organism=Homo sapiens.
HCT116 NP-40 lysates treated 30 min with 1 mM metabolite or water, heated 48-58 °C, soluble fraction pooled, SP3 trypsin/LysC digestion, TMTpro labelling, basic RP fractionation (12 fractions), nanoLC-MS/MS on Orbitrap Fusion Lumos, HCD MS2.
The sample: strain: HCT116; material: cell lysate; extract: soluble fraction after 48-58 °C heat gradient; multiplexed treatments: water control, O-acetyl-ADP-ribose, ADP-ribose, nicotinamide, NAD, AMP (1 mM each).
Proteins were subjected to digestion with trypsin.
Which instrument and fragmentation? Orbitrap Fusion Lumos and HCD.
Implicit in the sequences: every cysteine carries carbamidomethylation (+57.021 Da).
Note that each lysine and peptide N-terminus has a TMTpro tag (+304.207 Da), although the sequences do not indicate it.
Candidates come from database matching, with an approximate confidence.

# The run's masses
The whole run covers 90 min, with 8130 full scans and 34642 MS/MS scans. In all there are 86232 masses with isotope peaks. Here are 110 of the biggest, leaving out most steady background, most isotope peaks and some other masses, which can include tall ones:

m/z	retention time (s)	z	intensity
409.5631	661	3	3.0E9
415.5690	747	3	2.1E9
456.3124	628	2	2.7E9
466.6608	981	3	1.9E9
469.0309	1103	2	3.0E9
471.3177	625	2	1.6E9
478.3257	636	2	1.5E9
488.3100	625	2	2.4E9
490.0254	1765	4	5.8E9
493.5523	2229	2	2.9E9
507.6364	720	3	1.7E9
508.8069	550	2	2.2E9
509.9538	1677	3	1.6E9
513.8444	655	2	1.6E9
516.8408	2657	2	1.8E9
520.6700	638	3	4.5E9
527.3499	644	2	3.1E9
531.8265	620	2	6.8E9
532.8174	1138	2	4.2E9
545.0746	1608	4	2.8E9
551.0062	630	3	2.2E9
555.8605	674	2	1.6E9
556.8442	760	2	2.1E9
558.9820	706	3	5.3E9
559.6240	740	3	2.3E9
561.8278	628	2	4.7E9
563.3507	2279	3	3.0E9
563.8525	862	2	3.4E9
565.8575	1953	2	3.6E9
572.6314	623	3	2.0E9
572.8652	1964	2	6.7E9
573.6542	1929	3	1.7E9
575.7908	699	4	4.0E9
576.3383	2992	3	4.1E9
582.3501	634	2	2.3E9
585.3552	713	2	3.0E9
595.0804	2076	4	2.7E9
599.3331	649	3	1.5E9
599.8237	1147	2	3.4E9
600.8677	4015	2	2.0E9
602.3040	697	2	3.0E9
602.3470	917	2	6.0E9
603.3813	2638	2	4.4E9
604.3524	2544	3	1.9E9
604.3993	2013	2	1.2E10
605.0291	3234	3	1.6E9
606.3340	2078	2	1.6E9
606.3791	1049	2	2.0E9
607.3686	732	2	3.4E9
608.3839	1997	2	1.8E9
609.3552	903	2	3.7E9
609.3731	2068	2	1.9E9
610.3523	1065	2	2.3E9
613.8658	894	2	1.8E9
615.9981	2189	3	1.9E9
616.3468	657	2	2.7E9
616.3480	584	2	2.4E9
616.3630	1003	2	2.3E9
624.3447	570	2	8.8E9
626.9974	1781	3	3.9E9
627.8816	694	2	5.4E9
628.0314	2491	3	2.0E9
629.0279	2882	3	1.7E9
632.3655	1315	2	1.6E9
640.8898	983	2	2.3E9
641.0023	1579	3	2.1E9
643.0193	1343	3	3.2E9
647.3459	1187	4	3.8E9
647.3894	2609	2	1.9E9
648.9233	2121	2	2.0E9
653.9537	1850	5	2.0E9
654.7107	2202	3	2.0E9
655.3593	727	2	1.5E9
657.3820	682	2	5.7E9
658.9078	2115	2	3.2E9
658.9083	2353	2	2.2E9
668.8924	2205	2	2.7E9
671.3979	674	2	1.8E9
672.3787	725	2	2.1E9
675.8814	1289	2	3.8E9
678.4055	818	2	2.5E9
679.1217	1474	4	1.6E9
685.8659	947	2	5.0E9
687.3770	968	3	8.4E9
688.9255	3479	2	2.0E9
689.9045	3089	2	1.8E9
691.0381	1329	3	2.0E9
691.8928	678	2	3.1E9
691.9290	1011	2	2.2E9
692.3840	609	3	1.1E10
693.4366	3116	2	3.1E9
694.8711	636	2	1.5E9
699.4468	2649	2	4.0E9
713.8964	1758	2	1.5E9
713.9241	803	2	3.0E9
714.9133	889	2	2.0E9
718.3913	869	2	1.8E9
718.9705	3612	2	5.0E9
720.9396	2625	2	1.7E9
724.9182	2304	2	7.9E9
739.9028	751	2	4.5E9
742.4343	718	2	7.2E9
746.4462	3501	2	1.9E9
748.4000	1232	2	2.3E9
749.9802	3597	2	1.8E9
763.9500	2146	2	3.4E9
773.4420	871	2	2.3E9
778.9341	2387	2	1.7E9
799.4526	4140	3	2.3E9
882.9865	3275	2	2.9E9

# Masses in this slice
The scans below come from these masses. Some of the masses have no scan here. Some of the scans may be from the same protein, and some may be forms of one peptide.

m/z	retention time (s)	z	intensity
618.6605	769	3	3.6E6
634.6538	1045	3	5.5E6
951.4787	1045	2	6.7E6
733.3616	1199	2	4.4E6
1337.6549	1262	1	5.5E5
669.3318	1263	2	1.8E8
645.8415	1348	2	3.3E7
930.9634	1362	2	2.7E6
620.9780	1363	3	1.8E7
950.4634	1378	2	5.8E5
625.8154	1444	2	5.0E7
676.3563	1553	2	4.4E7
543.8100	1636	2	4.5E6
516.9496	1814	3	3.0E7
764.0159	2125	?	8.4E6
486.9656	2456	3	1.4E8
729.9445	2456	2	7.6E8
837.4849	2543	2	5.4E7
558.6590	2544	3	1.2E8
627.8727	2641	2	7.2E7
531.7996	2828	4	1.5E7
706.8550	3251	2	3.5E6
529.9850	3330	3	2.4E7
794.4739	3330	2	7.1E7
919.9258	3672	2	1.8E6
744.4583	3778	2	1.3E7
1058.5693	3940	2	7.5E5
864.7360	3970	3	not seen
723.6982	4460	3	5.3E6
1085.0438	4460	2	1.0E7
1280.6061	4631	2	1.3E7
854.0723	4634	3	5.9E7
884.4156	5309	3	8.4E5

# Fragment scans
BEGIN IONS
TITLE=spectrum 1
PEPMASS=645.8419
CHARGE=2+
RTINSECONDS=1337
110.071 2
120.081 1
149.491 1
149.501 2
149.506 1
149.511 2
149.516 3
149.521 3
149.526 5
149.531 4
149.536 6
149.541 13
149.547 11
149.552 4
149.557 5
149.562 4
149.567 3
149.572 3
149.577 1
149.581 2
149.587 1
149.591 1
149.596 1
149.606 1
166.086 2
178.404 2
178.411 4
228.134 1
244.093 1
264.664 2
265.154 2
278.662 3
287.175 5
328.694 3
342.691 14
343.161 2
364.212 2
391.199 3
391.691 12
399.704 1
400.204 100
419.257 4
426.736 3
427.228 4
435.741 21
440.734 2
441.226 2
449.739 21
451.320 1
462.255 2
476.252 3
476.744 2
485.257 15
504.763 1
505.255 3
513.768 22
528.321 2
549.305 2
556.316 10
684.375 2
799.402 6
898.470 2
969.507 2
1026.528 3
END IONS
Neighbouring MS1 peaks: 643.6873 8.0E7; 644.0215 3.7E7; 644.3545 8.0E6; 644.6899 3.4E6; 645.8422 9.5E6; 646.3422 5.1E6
Matched peaks:
400.20: b4^2
513.77: b7^2
449.74: b5^2
485.26: b6^2
391.69: b4-NH3^2
556.32: b2
799.40: b4
419.26: b1
476.25: b6-H2O^2
505.26: b7-NH3^2
391.20: b4-H2O^2
1026.53: b7
528.32: a2
476.74: b6-NH3^2
166.09: y1
441.23: b5-NH3^2
898.47: b5
684.38: b3
343.16: int. QDV
110.07: immonium H
440.73: b5-H2O^2
969.51: b6
265.15: y2
244.09: int. QD
120.08: immonium F
228.13: int. VAG
504.76: b7-H2O^2
Candidate: NHQDVAGVF, probability 99%

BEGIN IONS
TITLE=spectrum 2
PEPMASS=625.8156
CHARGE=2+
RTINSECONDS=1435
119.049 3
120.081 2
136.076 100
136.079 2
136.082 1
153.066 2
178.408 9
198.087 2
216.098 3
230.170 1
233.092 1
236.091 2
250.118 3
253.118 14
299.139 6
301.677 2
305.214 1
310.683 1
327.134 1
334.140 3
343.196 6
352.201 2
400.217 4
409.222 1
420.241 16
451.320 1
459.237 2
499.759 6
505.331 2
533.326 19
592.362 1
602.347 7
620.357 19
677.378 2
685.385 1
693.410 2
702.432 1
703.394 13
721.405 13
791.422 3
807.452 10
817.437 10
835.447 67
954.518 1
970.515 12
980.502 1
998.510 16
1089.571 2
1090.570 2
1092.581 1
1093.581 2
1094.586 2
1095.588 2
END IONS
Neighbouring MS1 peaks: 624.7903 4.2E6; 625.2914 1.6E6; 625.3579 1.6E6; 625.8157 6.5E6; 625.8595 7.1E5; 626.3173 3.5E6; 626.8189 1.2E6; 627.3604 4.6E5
Matched peaks:
136.08: immonium Y
835.45: b5
533.33: b2
620.36: b3
420.24: b1
998.51: b6
253.12: y2
721.41: b4
703.39: b4-H2O
970.52: a6
807.45: a5
817.44: b5-H2O
602.35: b3-H2O
299.14: int. YY-CO
216.10: int. TN
505.33: a2
198.09: int. TN-H2O
693.41: a4
592.36: a3
305.21: tag ion
327.13: int. YY
980.50: b6-H2O
Candidate: DISTNYYA, probability 99%

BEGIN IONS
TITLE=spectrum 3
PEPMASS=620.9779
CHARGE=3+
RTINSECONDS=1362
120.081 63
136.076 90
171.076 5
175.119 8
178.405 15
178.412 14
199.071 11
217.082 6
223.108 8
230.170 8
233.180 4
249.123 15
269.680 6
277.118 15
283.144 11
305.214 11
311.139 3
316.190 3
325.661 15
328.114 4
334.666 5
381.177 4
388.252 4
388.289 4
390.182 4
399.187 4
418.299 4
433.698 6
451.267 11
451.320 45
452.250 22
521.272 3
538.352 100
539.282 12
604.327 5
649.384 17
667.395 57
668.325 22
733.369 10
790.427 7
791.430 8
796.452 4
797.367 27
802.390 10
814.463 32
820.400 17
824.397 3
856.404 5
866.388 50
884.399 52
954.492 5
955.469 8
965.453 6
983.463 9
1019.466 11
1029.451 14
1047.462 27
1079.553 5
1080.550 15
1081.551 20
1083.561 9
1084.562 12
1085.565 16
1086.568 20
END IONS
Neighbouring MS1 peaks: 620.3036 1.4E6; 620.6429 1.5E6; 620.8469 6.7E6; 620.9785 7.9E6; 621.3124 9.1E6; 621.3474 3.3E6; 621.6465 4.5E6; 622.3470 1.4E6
Matched peaks:
538.35: y2
136.08: immonium Y
120.08: immonium F
667.40: y3
884.40: b5
866.39: b5-H2O
451.32: y1
814.46: y4
797.37: b4
1047.46: b6
452.25: b1
668.33: b3
649.38: y3-H2O
820.40: b5-CH4SO
249.12: int. FE-CO
277.12: int. FE
1029.45: b6-H2O
539.28: b2
199.07: int. SE-H2O
305.21: tag ion
1019.47: a6
283.14: int. YF-CO
733.37: b4-CH4SO
983.46: b6-CH4SO
269.68: y2^2
217.08: int. SE
604.33: b3-CH4SO
856.40: a5
796.45: y4-H2O
311.14: int. YF
521.27: b2-H2O
Candidate: M(+15.99)SEESYFESK, probability 99%

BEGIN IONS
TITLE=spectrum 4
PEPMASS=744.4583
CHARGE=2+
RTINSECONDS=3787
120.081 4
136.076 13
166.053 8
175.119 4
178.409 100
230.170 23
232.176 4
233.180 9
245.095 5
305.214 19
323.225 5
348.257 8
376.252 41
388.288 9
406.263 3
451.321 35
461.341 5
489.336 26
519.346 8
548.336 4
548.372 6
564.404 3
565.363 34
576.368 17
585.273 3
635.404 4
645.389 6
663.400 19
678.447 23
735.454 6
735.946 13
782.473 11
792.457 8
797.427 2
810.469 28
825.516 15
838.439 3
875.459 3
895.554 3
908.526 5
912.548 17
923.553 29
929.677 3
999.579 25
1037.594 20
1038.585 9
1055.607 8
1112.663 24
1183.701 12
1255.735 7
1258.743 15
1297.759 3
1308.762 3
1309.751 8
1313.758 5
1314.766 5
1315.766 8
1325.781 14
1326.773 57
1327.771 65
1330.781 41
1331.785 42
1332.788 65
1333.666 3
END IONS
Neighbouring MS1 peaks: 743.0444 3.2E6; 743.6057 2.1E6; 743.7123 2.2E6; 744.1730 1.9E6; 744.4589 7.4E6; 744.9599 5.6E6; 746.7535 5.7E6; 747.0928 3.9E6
Matched peaks:
376.25: b1
451.32: y1
565.36: y2
923.55: b6
810.47: b5
489.34: b2
999.58: y6
1112.66: y7
678.45: y3
1037.59: b7
305.21: tag ion
663.40: b4
912.55: y5
576.37: b3
825.52: y4
735.95: p-NH3^2
782.47: a5
348.26: a1
792.46: b5-H2O
645.39: b4-H2O
548.37: a3
735.45: p-H2O^2
461.34: a2
120.08: immonium F
548.34: y2-NH3
635.40: a4
895.55: a6
Candidate: ALSSFLNK, probability 99%

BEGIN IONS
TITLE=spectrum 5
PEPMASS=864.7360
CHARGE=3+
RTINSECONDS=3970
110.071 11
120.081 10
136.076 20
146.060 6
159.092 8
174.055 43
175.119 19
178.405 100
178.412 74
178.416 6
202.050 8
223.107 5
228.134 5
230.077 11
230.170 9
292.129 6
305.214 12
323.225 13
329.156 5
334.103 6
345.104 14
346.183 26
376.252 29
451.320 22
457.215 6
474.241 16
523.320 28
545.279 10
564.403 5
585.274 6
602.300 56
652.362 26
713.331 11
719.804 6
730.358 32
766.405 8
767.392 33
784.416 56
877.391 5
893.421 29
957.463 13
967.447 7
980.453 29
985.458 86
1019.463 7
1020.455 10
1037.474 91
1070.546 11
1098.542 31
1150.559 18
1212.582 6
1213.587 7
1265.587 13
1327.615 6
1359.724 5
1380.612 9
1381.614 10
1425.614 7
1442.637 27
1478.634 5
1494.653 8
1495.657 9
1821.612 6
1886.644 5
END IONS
Matched peaks:
1037.47: y10
985.46: b5
602.30: y6
767.39: b4
730.36: y7
1098.54: b6
980.45: y9
376.25: b1
893.42: y8
523.32: b2
1442.64: b9
652.36: b3
346.18: y3
136.08: immonium Y
175.12: y1
1150.56: y11
474.24: y4
345.10: int. NDD
957.46: a5
1265.59: y12
305.21: tag ion
230.08: int. ND
713.33: y7-NH3
1070.55: a6
1381.61: y13+i
1020.46: y10-NH3
545.28: y5
120.08: immonium F
1495.66: y14+i
1380.61: y13
1494.65: y14
159.09: immonium W
1019.46: y10-H2O
1213.59: b7+i
967.45: b5-H2O
1425.61: b9-NH3
1212.58: b7
1327.62: b8
292.13: int. YQ
585.27: y6-NH3
334.10: int. DW(+31.99)
457.22: y4-NH3
228.13: int. LN
329.16: y3-NH3
Candidate: AFEDW(+31.99)LNDDLGSYQGAQGNR, probability 90%

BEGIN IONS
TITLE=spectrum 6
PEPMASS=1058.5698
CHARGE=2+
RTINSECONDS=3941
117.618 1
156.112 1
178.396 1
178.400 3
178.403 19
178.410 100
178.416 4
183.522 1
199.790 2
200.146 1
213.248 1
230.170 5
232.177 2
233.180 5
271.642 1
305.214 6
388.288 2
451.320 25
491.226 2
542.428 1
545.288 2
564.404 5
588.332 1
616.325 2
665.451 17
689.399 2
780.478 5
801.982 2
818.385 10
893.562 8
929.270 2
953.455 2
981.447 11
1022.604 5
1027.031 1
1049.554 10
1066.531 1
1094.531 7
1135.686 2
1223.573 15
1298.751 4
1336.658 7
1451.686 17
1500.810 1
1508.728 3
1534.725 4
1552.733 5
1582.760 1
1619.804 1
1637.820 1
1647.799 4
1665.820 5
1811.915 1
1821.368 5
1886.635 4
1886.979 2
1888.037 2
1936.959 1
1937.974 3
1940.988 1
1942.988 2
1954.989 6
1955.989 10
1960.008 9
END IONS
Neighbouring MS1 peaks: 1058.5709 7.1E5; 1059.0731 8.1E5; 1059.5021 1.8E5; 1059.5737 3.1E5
Matched peaks:
451.32: y1
1451.69: b10
665.45: y3
1223.57: b8
981.45: b6
818.39: b5
1049.55: p-H2O^2
893.56: y5
1094.53: b7
1336.66: b9
305.21: tag ion
1552.73: b11
564.40: y2
780.48: y4
1665.82: b12
1022.60: y6
1534.73: b11-H2O
1647.80: b12-H2O
1298.75: y8
1135.69: y7
545.29: b2
616.33: b3
953.46: a6
1066.53: a7
1500.81: y10
588.33: a3
1637.82: a12
Candidate: E(-18.01)EASDYLELDTIK, probability 45% or EE(-18.01)ASDYLELDTIK, probability 45%

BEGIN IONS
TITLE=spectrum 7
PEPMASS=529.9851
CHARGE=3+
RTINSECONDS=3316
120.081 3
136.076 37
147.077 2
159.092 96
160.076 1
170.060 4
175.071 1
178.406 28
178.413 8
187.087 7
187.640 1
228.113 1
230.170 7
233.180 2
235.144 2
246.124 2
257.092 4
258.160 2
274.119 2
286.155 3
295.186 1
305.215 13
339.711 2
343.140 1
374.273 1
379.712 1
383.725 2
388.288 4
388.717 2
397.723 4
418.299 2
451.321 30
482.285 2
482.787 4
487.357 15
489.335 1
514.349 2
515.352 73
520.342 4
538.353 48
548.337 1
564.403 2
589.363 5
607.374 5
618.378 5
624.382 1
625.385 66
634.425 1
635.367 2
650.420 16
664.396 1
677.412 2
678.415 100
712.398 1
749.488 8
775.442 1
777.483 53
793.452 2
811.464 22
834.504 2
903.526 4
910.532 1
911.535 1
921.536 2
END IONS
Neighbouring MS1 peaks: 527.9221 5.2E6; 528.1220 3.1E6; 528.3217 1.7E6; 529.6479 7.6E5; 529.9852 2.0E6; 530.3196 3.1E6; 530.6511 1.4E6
Matched peaks:
678.42: b3
159.09: immonium W
515.35: b2
625.39: y3
777.48: b4
538.35: y2
136.08: immonium Y
451.32: y1
811.46: y4
650.42: a3
487.36: a2
305.22: tag ion
749.49: a4
607.37: y3-H2O
397.72: y4-NH3^2
520.34: y2-H2O
286.16: int. VW
793.45: y4-H2O
274.12: int. WS
258.16: int. VW-CO
246.12: int. WS-CO
147.08: int. SS-CO
374.27: a1
175.07: int. SS
910.53: y5
Candidate: PIYVWSSK, probability 99%

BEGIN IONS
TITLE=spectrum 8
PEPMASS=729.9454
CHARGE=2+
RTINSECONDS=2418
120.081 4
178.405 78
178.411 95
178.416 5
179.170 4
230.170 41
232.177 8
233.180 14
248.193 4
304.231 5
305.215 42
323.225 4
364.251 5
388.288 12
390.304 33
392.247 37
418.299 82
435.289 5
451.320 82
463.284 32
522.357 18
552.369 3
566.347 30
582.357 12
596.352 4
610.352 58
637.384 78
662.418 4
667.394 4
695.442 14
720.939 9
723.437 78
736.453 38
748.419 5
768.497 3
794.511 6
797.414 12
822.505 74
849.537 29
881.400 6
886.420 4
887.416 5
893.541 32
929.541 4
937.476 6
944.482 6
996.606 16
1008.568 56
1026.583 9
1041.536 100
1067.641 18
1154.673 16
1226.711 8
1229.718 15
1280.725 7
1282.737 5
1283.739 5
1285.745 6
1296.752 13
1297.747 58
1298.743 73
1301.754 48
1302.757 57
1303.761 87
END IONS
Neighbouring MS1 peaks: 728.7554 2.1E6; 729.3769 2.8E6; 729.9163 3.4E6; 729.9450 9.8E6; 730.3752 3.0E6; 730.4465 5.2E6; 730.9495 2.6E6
Matched peaks:
451.32: y1
723.44: b4
637.38: y3
822.51: b5
610.35: b3
1008.57: b7
305.22: tag ion
736.45: y4
392.25: b1
463.28: b2
893.54: b6
566.35: y2
849.54: y5
1067.64: y7
996.61: y6
695.44: a4
582.36: a3
720.94: p-H2O^2
794.51: a5
435.29: a2
364.25: a1
120.08: immonium F
Candidate: SAFLVADK, probability 99%

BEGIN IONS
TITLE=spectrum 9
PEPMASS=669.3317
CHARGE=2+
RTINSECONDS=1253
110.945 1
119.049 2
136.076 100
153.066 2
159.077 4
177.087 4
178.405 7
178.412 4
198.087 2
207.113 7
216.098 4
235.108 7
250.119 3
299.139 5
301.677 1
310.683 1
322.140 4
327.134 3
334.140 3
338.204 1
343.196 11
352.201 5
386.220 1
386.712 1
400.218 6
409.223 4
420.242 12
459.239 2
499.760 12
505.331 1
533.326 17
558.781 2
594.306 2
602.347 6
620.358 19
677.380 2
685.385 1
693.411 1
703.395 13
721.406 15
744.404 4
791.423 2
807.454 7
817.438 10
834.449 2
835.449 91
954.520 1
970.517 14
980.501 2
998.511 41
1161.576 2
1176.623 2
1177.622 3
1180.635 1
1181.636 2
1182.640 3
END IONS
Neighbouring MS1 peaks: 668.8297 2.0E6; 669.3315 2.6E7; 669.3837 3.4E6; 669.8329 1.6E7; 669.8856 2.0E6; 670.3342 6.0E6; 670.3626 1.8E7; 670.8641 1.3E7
Compared with scan 2, the neutral mass is about 87.03 Da heavier. The peaks in common include scan 2's b1, b2, b3, b4, b5 and b6.
Matched peaks:
136.08: immonium Y
835.45: b5
998.51: b6
620.36: b3
533.33: b2
721.41: b4
970.52: a6
703.40: b4-H2O
420.24: b1
817.44: b5-H2O
207.11: int. YA-CO
235.11: int. YA
807.45: a5
602.35: b3-H2O
299.14: int. YY-CO
159.08: y2-H2O
322.14: y3-H2O
216.10: int. TN
177.09: y2
327.13: int. YY
198.09: int. TN-H2O
980.50: b6-H2O
1161.58: b7
505.33: a2
693.41: a4
Candidate: DISTNYYAS, probability 99%

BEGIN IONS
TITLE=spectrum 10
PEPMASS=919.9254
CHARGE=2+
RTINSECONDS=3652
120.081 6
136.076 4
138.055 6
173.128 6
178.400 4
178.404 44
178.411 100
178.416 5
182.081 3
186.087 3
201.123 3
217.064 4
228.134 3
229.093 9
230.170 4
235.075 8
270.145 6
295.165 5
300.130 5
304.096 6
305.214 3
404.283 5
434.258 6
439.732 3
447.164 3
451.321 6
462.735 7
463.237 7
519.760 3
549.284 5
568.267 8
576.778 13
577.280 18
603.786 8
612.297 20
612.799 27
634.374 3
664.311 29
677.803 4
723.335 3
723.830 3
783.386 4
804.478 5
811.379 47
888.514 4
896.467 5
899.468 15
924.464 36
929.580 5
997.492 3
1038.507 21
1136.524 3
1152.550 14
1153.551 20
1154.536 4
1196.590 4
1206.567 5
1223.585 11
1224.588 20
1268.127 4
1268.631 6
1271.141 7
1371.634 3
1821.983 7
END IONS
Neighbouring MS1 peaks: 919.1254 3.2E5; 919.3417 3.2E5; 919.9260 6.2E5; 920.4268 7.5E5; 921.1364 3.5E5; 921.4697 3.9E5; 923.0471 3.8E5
Matched peaks:
811.38: b4
924.46: b5
664.31: b3
1038.51: b6
1152.55: b7
1223.59: b8
434.26: b1
120.08: immonium F
300.13: int. NNA
549.28: b2
896.47: a5
295.17: y2
1206.57: b8-NH3
136.08: immonium Y
783.39: a4
182.08: y1
305.21: tag ion
447.16: int. NNAM(+15.99)
Candidate: EDDFLNNAM(+15.99)SSLY, probability 99%

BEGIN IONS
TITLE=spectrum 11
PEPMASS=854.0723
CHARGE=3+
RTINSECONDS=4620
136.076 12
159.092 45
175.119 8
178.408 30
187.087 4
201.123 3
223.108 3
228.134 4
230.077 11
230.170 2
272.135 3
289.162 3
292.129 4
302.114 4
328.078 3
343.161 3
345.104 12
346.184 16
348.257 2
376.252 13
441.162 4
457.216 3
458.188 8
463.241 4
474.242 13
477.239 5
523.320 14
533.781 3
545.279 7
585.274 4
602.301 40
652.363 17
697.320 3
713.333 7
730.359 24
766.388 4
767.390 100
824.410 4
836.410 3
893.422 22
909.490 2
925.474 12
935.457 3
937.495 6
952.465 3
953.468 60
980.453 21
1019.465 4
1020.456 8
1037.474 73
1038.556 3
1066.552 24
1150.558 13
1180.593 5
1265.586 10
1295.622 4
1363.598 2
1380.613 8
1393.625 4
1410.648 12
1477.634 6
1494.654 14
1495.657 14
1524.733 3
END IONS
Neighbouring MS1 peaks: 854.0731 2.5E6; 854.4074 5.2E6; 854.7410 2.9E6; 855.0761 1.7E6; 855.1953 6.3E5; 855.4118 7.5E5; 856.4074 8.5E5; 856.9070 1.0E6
Compared with scan 5, the neutral mass is about 31.99 Da lighter. Shared peaks include scan 5's y7, y8, y9, y10, y11, y12, y13 and y14. Shifted by that mass: that scan's b5 to 953.47, b6 to 1066.55, b7 to 1180.59, b8 to 1295.62, b9 to 1410.65.
Matched peaks:
767.39: b4
1037.47: y10
953.47: b5
159.09: immonium W
602.30: y6
1066.55: b6
730.36: y7
893.42: y8
980.45: y9
652.36: b3
346.18: y3
1495.66: y14+i
523.32: b2
1494.65: y14
1150.56: y11
376.25: b1
474.24: y4
925.47: a5
345.10: int. NDD
1410.65: b9
136.08: immonium Y
230.08: int. ND
1265.59: y12
1020.46: y10-NH3
175.12: y1
1380.61: y13
458.19: int. LNDD
545.28: y5
713.33: y7-NH3
1477.63: y14-NH3
1180.59: b7
228.13: int. LN
292.13: int. YQ
1393.63: b9-NH3
585.27: y6-NH3
1295.62: b8
302.11: int. DW
1038.56: a6
457.22: y4-NH3
272.14: y2-NH3
343.16: int. LND
289.16: y2
935.46: b5-H2O
1363.60: y13-NH3
348.26: a1
Candidate: AFEDWLNDDLGSYQGAQGNR, probability 99%

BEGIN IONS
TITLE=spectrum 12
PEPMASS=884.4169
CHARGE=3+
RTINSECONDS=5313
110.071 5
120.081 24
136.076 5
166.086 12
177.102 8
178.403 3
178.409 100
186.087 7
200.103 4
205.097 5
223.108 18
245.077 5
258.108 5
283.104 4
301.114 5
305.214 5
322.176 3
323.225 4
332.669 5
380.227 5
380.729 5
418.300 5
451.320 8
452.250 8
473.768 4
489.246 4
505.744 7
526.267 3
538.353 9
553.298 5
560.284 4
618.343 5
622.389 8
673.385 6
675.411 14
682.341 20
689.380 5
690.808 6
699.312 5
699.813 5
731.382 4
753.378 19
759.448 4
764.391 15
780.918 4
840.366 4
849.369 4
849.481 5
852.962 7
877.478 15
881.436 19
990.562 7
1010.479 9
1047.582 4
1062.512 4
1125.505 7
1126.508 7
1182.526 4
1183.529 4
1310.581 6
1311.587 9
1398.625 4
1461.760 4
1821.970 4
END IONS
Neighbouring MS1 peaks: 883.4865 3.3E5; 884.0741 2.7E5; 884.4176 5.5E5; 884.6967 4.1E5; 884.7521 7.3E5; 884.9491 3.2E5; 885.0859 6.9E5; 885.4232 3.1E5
Matched peaks:
120.08: immonium F
682.34: b3
881.44: b5
753.38: b4
223.11: y2
166.09: y1
1311.59: b9+i
1010.48: b6
452.25: b1
1126.51: b7+i
1125.51: b7
1310.58: b9
301.11: int. DGQ
205.10: y2-H2O
553.30: b2
305.21: tag ion
618.34: b3-CH4SO
689.38: b4-CH4SO
1183.53: b8+i
1182.53: b8
526.27: y5
322.18: y3
Candidate: M(+15.99)TEAQEDGQSTSELIGQFGVGF, probability 99%

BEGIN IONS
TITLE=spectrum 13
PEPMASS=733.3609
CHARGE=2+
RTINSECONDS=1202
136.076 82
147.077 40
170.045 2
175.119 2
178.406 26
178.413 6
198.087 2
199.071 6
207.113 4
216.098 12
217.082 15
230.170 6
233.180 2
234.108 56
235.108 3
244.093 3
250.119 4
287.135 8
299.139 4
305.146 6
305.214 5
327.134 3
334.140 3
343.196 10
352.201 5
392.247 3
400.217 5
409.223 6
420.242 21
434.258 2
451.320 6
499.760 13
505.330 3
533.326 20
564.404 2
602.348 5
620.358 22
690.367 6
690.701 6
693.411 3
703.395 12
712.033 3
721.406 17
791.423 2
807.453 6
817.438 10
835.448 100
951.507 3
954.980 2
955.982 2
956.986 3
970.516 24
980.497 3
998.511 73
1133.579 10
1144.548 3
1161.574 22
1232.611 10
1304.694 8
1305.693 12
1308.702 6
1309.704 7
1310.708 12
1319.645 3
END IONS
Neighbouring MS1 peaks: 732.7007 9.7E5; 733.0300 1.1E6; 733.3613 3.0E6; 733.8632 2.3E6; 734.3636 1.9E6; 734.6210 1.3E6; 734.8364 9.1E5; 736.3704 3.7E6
Compared with scan 9, this peptide measures about 128.06 Da heavier. Shared peaks include that scan's b1, b2, b3, b4, b5, b6 and b7. Moved by the same mass: that scan's y2 to 305.15 (y3 here).
Matched peaks:
835.45: b5
136.08: immonium Y
998.51: b6
234.11: y2
147.08: y1
970.52: a6
620.36: b3
1161.57: b7
420.24: b1
533.33: b2
721.41: b4
217.08: y2-NH3
703.40: b4-H2O
216.10: y2-H2O
817.44: b5-H2O
1133.58: a7
1232.61: b8
287.14: y3-H2O
807.45: a5
305.15: y3
602.35: b3-H2O
305.21: tag ion
299.14: int. YY-CO
207.11: int. YA-CO
693.41: a4
505.33: a2
327.13: int. YY
980.50: b6-H2O
1144.55: b7-NH3
235.11: int. YA
392.25: a1
1319.65: b9
Candidate: DISTNYYASQ, probability 99%

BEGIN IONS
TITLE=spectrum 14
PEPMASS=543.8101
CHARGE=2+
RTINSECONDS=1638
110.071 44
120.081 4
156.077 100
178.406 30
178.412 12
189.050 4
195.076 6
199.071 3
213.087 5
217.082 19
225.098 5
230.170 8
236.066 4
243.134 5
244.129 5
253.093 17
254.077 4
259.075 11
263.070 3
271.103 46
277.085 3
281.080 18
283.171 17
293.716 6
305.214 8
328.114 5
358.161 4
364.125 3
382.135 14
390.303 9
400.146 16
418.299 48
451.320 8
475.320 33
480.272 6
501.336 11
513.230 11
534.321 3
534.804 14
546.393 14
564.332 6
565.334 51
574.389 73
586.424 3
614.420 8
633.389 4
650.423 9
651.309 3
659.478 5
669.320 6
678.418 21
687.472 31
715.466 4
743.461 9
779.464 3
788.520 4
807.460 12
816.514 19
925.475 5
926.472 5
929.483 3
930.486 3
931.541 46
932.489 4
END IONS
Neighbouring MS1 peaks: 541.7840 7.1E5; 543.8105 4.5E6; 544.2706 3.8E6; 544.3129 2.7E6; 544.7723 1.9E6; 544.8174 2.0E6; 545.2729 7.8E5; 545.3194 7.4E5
Matched peaks:
156.08: y1
574.39: b3
418.30: b1
271.10: y2
931.54: b6
110.07: immonium H
475.32: b2
687.47: b4
816.51: b5
253.09: y2-H2O
400.15: y3
382.14: y3-H2O
534.80: p-H2O^2
546.39: a3
513.23: y4
390.30: a1
305.21: tag ion
669.32: y6
243.13: int. IE
659.48: a4
788.52: a5
358.16: int. IED
651.31: y6-H2O
Candidate: LGVIEDH, probability 99%

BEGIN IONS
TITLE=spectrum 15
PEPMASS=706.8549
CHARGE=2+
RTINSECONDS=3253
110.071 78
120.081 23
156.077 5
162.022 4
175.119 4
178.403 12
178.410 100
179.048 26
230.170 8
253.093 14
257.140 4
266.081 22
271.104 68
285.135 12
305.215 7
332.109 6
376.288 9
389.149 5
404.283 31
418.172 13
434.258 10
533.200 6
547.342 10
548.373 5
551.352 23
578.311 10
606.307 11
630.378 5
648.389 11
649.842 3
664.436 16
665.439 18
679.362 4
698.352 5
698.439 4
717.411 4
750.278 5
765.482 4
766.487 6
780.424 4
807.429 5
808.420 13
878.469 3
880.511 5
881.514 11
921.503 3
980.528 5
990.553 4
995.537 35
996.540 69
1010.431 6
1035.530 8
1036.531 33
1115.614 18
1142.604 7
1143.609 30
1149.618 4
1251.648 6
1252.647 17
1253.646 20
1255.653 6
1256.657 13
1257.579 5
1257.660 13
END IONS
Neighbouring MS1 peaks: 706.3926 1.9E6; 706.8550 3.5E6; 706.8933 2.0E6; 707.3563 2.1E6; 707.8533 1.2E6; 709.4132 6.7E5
Matched peaks:
110.07: immonium H
271.10: y2
995.54: b6
404.28: b1
551.35: b2
120.08: immonium F
664.44: b3
253.09: y2-H2O
418.17: y3
376.29: a1
305.22: tag ion
1142.60: b7
332.11: int. TDD
533.20: y4
880.51: b5
765.48: b4
Candidate: VFITDDFHD, probability 99%

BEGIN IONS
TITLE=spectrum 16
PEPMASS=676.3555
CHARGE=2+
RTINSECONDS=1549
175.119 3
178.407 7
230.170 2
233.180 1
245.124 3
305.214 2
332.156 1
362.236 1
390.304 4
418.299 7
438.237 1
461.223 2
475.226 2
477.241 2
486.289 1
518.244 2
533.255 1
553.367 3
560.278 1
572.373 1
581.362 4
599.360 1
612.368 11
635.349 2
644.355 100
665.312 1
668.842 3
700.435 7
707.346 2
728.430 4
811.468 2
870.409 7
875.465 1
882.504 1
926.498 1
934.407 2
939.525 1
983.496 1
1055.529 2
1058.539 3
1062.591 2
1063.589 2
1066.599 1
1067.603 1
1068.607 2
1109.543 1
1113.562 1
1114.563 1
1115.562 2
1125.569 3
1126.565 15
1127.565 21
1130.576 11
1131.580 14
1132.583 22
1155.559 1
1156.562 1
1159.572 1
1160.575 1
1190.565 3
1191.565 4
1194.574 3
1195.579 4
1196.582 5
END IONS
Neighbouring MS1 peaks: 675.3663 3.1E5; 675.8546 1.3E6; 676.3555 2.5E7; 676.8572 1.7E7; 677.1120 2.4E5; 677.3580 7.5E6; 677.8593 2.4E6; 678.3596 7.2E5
Matched peaks:
644.36: p-CH4SO^2
418.30: b1
700.44: a3
870.41: y8-CH4SO
390.30: a1
728.43: b3
581.36: b2
175.12: y1
245.12: y2-NH3
553.37: a2
305.21: tag ion
477.24: y5
934.41: y8
811.47: b4-CH4SO
707.35: y7-CH4SO
332.16: y3-NH3
1160.58: b8-H2O+i
875.47: b4
939.53: b6-CH4SO
1159.57: b8-H2O
560.28: y6-CH4SO
882.50: b5-CH4SO
Candidate: IYFM(+15.99)AGSSR, probability 90%

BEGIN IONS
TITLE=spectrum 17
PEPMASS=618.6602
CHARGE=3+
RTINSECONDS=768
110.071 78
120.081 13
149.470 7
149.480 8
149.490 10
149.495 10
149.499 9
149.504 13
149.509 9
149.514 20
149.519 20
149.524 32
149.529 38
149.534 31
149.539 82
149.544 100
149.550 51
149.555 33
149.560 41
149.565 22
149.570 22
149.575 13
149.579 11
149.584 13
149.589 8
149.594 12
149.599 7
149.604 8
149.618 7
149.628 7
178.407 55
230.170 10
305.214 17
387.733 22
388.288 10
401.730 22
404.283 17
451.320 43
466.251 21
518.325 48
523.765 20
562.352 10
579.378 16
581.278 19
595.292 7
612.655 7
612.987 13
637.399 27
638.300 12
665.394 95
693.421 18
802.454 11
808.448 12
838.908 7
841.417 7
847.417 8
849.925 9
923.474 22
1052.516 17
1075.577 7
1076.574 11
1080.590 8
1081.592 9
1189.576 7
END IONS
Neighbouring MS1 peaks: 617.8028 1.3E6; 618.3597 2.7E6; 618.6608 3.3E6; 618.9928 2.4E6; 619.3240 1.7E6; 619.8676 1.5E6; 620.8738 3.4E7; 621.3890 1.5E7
Matched peaks:
665.39: b3
110.07: immonium H
518.33: b2
451.32: y1
637.40: a3
923.47: y5
401.73: b4^2
466.25: b5^2
523.77: b6^2
581.28: b7^2
693.42: y3
1052.52: y6
404.28: b1
305.21: tag ion
579.38: y2
120.08: immonium F
612.99: p-NH3^3
808.45: y4
638.30: b8^2
802.45: b4
562.35: y2-NH3
1189.58: y7
595.29: y7^2
612.66: p-H2O^3
Candidate: VNFHEDDNQK, probability 99%

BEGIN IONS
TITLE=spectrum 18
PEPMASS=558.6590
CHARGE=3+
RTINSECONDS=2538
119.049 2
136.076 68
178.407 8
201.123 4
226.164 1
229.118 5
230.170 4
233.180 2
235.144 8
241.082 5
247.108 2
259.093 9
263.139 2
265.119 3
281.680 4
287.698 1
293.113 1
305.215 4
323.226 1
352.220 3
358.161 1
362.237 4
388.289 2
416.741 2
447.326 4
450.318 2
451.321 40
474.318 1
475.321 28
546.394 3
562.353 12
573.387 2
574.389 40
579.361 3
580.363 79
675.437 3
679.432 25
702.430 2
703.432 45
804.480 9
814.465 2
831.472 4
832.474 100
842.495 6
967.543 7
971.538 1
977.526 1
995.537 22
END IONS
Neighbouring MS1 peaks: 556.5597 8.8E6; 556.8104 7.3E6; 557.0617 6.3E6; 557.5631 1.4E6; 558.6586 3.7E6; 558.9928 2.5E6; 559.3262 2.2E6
Matched peaks:
832.47: b5
580.36: y2
136.08: immonium Y
703.43: b4
451.32: y1
574.39: b3
475.32: b2
679.43: y3
995.54: b6
562.35: y2-H2O
259.09: int. EE
804.48: a5
235.14: int. YV-CO
967.54: a6
842.50: y4
241.08: int. EE-H2O
229.12: int. VE
305.22: tag ion
362.24: b1
281.68: y2-H2O^2
447.33: a2
201.12: int. VE-CO
546.39: a3
265.12: int. EY-CO
675.44: a4
263.14: int. YV
814.47: b5-H2O
977.53: b6-H2O
971.54: y5
226.16: y1^2
293.11: int. EY
358.16: int. VEE
Candidate: GLVEEYVEK, probability 99%

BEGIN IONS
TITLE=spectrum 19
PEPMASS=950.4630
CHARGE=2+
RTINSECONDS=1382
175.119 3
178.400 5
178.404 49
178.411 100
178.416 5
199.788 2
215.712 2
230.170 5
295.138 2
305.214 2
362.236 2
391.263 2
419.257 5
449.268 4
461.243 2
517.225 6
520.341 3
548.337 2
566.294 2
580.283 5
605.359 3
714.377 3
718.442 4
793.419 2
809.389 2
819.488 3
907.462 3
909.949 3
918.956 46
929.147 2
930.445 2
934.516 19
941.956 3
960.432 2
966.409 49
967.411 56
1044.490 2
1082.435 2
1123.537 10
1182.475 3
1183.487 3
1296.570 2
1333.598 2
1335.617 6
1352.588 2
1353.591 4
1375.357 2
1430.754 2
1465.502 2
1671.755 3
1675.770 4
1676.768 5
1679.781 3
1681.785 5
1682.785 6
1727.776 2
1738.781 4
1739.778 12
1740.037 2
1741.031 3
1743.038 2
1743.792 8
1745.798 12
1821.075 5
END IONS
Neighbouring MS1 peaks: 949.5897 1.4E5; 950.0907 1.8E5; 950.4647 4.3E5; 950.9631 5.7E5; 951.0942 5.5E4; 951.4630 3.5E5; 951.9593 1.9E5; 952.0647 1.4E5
Matched peaks: no assignments
Candidate: unassigned

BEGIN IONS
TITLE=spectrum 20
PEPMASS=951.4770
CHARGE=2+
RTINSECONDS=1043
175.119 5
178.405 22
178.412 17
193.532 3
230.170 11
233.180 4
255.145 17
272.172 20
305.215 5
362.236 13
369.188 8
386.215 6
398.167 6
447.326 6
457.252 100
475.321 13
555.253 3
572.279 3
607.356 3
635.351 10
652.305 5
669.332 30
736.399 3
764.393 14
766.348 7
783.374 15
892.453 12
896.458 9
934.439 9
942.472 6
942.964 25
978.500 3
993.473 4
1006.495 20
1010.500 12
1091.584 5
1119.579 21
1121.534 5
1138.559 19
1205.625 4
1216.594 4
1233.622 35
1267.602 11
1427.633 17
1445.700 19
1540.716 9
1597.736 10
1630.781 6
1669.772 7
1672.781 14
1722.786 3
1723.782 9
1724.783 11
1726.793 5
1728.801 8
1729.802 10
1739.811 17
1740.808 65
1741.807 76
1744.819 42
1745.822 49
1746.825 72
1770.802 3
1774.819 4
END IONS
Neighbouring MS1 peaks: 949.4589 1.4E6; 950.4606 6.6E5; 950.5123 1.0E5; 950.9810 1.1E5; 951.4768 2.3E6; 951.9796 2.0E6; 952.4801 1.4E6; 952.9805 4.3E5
Matched peaks:
457.25: y4
1233.62: b8
669.33: y6
942.96: p-NH3^2
1119.58: b7
272.17: y2
1006.50: b6
1138.56: y10
1445.70: b10
255.15: y2-NH3
1427.63: y12
783.37: y7
764.39: b4
475.32: b2
362.24: b1
892.45: b5
1010.50: y9
1267.60: y11
635.35: b3
1540.72: y13
896.46: y8
369.19: y3-NH3
766.35: y7-NH3
942.47: p-H2O^2
447.33: a2
1630.78: b12
398.17: int. NPDA
386.22: y3
305.22: tag ion
1091.58: a7
175.12: y1
652.31: y6-NH3
1121.53: y10-NH3
993.47: y9-NH3
1205.63: a8
1216.59: b8-NH3
555.25: y5-NH3
736.40: a4
978.50: a6
607.36: a3
572.28: y5
Candidate: GLCEQNLNPDANPR, probability 99%

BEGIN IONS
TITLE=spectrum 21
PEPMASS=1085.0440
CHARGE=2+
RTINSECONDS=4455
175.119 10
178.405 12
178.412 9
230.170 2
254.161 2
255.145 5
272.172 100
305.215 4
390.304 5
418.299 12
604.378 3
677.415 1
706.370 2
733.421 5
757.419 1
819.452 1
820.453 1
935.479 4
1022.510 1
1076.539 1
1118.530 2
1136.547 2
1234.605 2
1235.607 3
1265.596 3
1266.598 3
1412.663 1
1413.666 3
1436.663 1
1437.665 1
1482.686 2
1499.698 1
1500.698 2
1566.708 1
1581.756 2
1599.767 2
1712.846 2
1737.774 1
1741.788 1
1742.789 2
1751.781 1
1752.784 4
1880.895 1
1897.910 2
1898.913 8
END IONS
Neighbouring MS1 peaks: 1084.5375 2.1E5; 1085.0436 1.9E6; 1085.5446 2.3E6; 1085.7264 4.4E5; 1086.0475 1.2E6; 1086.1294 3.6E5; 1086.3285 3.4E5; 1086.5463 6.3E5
Matched peaks:
272.17: y2
418.30: b1
175.12: y1
390.30: a1
255.15: y2-NH3
733.42: b3
935.48: b5
305.22: tag ion
1266.60: b8+i
1265.60: b8
604.38: b2
1235.61: y11+i
254.16: y2-H2O
1500.70: b10+i
1136.55: b7
1897.91: b14
1234.61: y11
820.45: b4
1412.66: b9
1437.67: y13+i
757.42: y7
1499.70: b10
1022.51: b6
1880.90: b14-NH3
1436.66: y13
1751.78: y15
Candidate: IWESDSNEFSVIADPR, probability 99%

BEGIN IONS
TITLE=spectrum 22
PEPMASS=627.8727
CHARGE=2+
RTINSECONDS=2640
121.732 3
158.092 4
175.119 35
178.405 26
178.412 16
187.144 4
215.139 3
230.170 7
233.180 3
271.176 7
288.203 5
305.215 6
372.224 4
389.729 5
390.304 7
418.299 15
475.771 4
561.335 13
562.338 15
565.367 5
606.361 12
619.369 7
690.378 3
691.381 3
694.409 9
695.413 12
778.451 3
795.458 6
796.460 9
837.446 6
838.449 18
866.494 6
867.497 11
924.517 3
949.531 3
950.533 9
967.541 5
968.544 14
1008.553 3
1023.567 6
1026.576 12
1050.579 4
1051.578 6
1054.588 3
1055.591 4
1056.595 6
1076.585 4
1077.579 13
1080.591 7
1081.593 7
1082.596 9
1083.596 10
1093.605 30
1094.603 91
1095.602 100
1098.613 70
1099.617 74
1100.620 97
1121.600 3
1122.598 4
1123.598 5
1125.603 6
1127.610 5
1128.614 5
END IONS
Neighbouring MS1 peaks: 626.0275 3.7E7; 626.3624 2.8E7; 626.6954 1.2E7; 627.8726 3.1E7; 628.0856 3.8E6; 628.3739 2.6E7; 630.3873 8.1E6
Matched peaks:
175.12: y1
418.30: b1
561.34: y5
694.41: b3
390.30: a1
271.18: y2-NH3
795.46: b4
305.22: tag ion
837.45: y7
866.49: b5
288.20: y2
565.37: b2
967.54: b6
158.09: y1-NH3
372.22: y3-NH3
949.53: b6-H2O
690.38: y6
Candidate: LFETATLR, probability 99%

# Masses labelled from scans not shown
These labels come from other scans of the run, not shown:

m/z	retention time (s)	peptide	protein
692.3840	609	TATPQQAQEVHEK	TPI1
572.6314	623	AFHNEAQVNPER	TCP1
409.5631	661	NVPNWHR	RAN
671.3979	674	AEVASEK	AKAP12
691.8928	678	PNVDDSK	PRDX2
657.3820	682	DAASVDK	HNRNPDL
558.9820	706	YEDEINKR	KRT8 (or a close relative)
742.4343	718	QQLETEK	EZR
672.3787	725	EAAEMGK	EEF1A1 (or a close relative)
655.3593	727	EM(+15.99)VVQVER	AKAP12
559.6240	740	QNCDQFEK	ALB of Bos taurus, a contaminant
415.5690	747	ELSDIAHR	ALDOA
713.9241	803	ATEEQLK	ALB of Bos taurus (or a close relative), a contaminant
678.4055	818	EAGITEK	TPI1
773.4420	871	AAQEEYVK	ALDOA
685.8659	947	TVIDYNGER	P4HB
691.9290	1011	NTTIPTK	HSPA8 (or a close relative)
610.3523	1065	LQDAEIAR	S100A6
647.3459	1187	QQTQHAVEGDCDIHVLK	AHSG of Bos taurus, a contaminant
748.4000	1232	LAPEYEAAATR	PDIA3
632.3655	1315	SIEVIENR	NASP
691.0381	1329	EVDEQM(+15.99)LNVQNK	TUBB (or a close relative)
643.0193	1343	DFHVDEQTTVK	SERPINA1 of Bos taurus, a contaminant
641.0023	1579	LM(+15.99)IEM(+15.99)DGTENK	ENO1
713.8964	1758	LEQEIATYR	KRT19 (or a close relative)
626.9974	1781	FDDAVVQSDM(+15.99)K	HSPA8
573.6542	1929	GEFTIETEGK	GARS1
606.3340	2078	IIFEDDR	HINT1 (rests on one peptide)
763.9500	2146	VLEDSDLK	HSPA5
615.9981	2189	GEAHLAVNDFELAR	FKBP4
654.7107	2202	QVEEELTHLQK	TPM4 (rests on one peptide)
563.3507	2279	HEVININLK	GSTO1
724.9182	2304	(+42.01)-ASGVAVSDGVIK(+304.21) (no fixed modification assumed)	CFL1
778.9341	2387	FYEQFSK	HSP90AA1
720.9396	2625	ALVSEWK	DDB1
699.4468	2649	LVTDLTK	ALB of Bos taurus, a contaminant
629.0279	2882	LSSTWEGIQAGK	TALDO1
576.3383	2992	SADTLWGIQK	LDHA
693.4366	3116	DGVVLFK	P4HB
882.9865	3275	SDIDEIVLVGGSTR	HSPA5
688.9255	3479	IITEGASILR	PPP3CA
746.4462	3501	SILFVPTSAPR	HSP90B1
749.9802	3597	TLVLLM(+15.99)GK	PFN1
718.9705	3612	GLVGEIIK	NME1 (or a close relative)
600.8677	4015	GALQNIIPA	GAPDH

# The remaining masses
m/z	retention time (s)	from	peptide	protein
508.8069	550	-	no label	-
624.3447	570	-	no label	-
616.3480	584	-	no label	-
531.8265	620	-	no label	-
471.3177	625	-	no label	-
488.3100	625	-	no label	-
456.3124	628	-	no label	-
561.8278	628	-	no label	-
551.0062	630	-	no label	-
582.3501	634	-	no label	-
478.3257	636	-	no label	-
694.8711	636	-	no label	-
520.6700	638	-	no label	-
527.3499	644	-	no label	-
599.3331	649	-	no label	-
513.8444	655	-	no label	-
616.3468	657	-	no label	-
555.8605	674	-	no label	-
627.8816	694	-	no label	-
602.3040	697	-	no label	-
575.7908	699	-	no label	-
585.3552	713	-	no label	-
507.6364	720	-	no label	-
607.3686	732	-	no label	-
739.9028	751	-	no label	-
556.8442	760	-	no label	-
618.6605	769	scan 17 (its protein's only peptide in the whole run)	VNFHEDDNQK	IBTK (rests on one peptide)
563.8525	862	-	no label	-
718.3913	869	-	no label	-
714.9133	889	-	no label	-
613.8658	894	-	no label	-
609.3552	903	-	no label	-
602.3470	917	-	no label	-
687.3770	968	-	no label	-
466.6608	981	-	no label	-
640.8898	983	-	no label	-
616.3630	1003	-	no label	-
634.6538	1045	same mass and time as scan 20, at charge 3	GLCEQNLNPDANPR	DLGAP4
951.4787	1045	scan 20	GLCEQNLNPDANPR	DLGAP4
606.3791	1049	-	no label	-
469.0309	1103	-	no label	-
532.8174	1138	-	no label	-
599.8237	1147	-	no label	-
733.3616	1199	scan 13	DISTNYYASQ	HSP90B1
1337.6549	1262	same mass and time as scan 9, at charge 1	DISTNYYAS	HSP90B1
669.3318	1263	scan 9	DISTNYYAS	HSP90B1
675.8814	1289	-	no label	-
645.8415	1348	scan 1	NHQDVAGVF	LYPLAL1
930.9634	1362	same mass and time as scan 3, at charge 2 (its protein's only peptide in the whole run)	M(+15.99)SEESYFESK	MAP3K20 (rests on one peptide)
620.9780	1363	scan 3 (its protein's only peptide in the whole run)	M(+15.99)SEESYFESK	MAP3K20 (rests on one peptide)
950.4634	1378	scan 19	no label	-
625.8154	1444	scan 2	DISTNYYA	HSP90B1
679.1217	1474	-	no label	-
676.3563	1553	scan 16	IYFM(+15.99)AGSSR	HSP90B1
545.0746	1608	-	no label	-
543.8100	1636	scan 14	LGVIEDH	HSP90B1 (or a close relative)
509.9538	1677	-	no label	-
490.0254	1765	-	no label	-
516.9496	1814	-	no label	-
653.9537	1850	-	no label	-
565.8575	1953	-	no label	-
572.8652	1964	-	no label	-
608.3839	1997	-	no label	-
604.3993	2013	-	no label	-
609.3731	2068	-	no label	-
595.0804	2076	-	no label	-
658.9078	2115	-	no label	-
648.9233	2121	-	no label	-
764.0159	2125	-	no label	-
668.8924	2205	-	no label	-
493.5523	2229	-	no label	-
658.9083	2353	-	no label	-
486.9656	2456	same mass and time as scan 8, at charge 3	SAFLVADK	HSP90B1
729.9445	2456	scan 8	SAFLVADK	HSP90B1
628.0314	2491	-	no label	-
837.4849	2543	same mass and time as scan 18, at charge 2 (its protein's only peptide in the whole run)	GLVEEYVEK	MCRIP1 (rests on one peptide)
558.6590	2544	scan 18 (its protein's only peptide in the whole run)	GLVEEYVEK	MCRIP1 (rests on one peptide)
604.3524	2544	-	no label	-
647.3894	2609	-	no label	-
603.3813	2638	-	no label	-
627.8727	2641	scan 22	LFETATLR	HSP90B1
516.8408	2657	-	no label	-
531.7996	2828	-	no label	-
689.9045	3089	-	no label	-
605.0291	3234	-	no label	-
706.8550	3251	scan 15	VFITDDFHD	HSP90B1
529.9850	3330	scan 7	PIYVWSSK	HSP90B1
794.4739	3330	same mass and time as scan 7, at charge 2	PIYVWSSK	HSP90B1
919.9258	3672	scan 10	EDDFLNNAM(+15.99)SSLY	ARFGAP1
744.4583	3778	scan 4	ALSSFLNK	LYPLAL1
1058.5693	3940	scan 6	E(-18.01)EASDYLELDTIK (site uncertain)	HSP90B1
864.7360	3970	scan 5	AFEDW(+31.99)LNDDLGSYQGAQGNR	ARFGAP1
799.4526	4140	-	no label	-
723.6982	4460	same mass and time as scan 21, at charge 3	IWESDSNEFSVIADPR	HSP90B1
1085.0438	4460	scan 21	IWESDSNEFSVIADPR	HSP90B1
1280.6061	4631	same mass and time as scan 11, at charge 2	AFEDWLNDDLGSYQGAQGNR	ARFGAP1
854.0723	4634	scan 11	AFEDWLNDDLGSYQGAQGNR	ARFGAP1
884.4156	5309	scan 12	M(+15.99)TEAQEDGQSTSELIGQFGVGF	HSP90B1

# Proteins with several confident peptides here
- Scans 1 and 4: 2 peptides of Lysophospholipase-like protein 1 (LYPLAL1, Q5VWZ2). These scans cover residues 137-153 of its 237 residues.
- Scans 2, 6, 7, 8, 9, 12, 13, 14, 15, 16, 21 and 22: 12 peptides of Endoplasmin (HSP90B1, P14625). These scans cover residues 178-199, 201-208, 222-237, 253-265, 278-285, 416-424, 494-500, 538-546, 672-681 and 717-724 of its 803 residues. 1 of the peptides could also come from a close relative.
- Scans 5, 10 and 11: 2 peptides of ADP-ribosylation factor GTPase-activating protein 1 (ARFGAP1, Q8N6T3). These scans cover residues 163-182 and 196-208 of its 406 residues.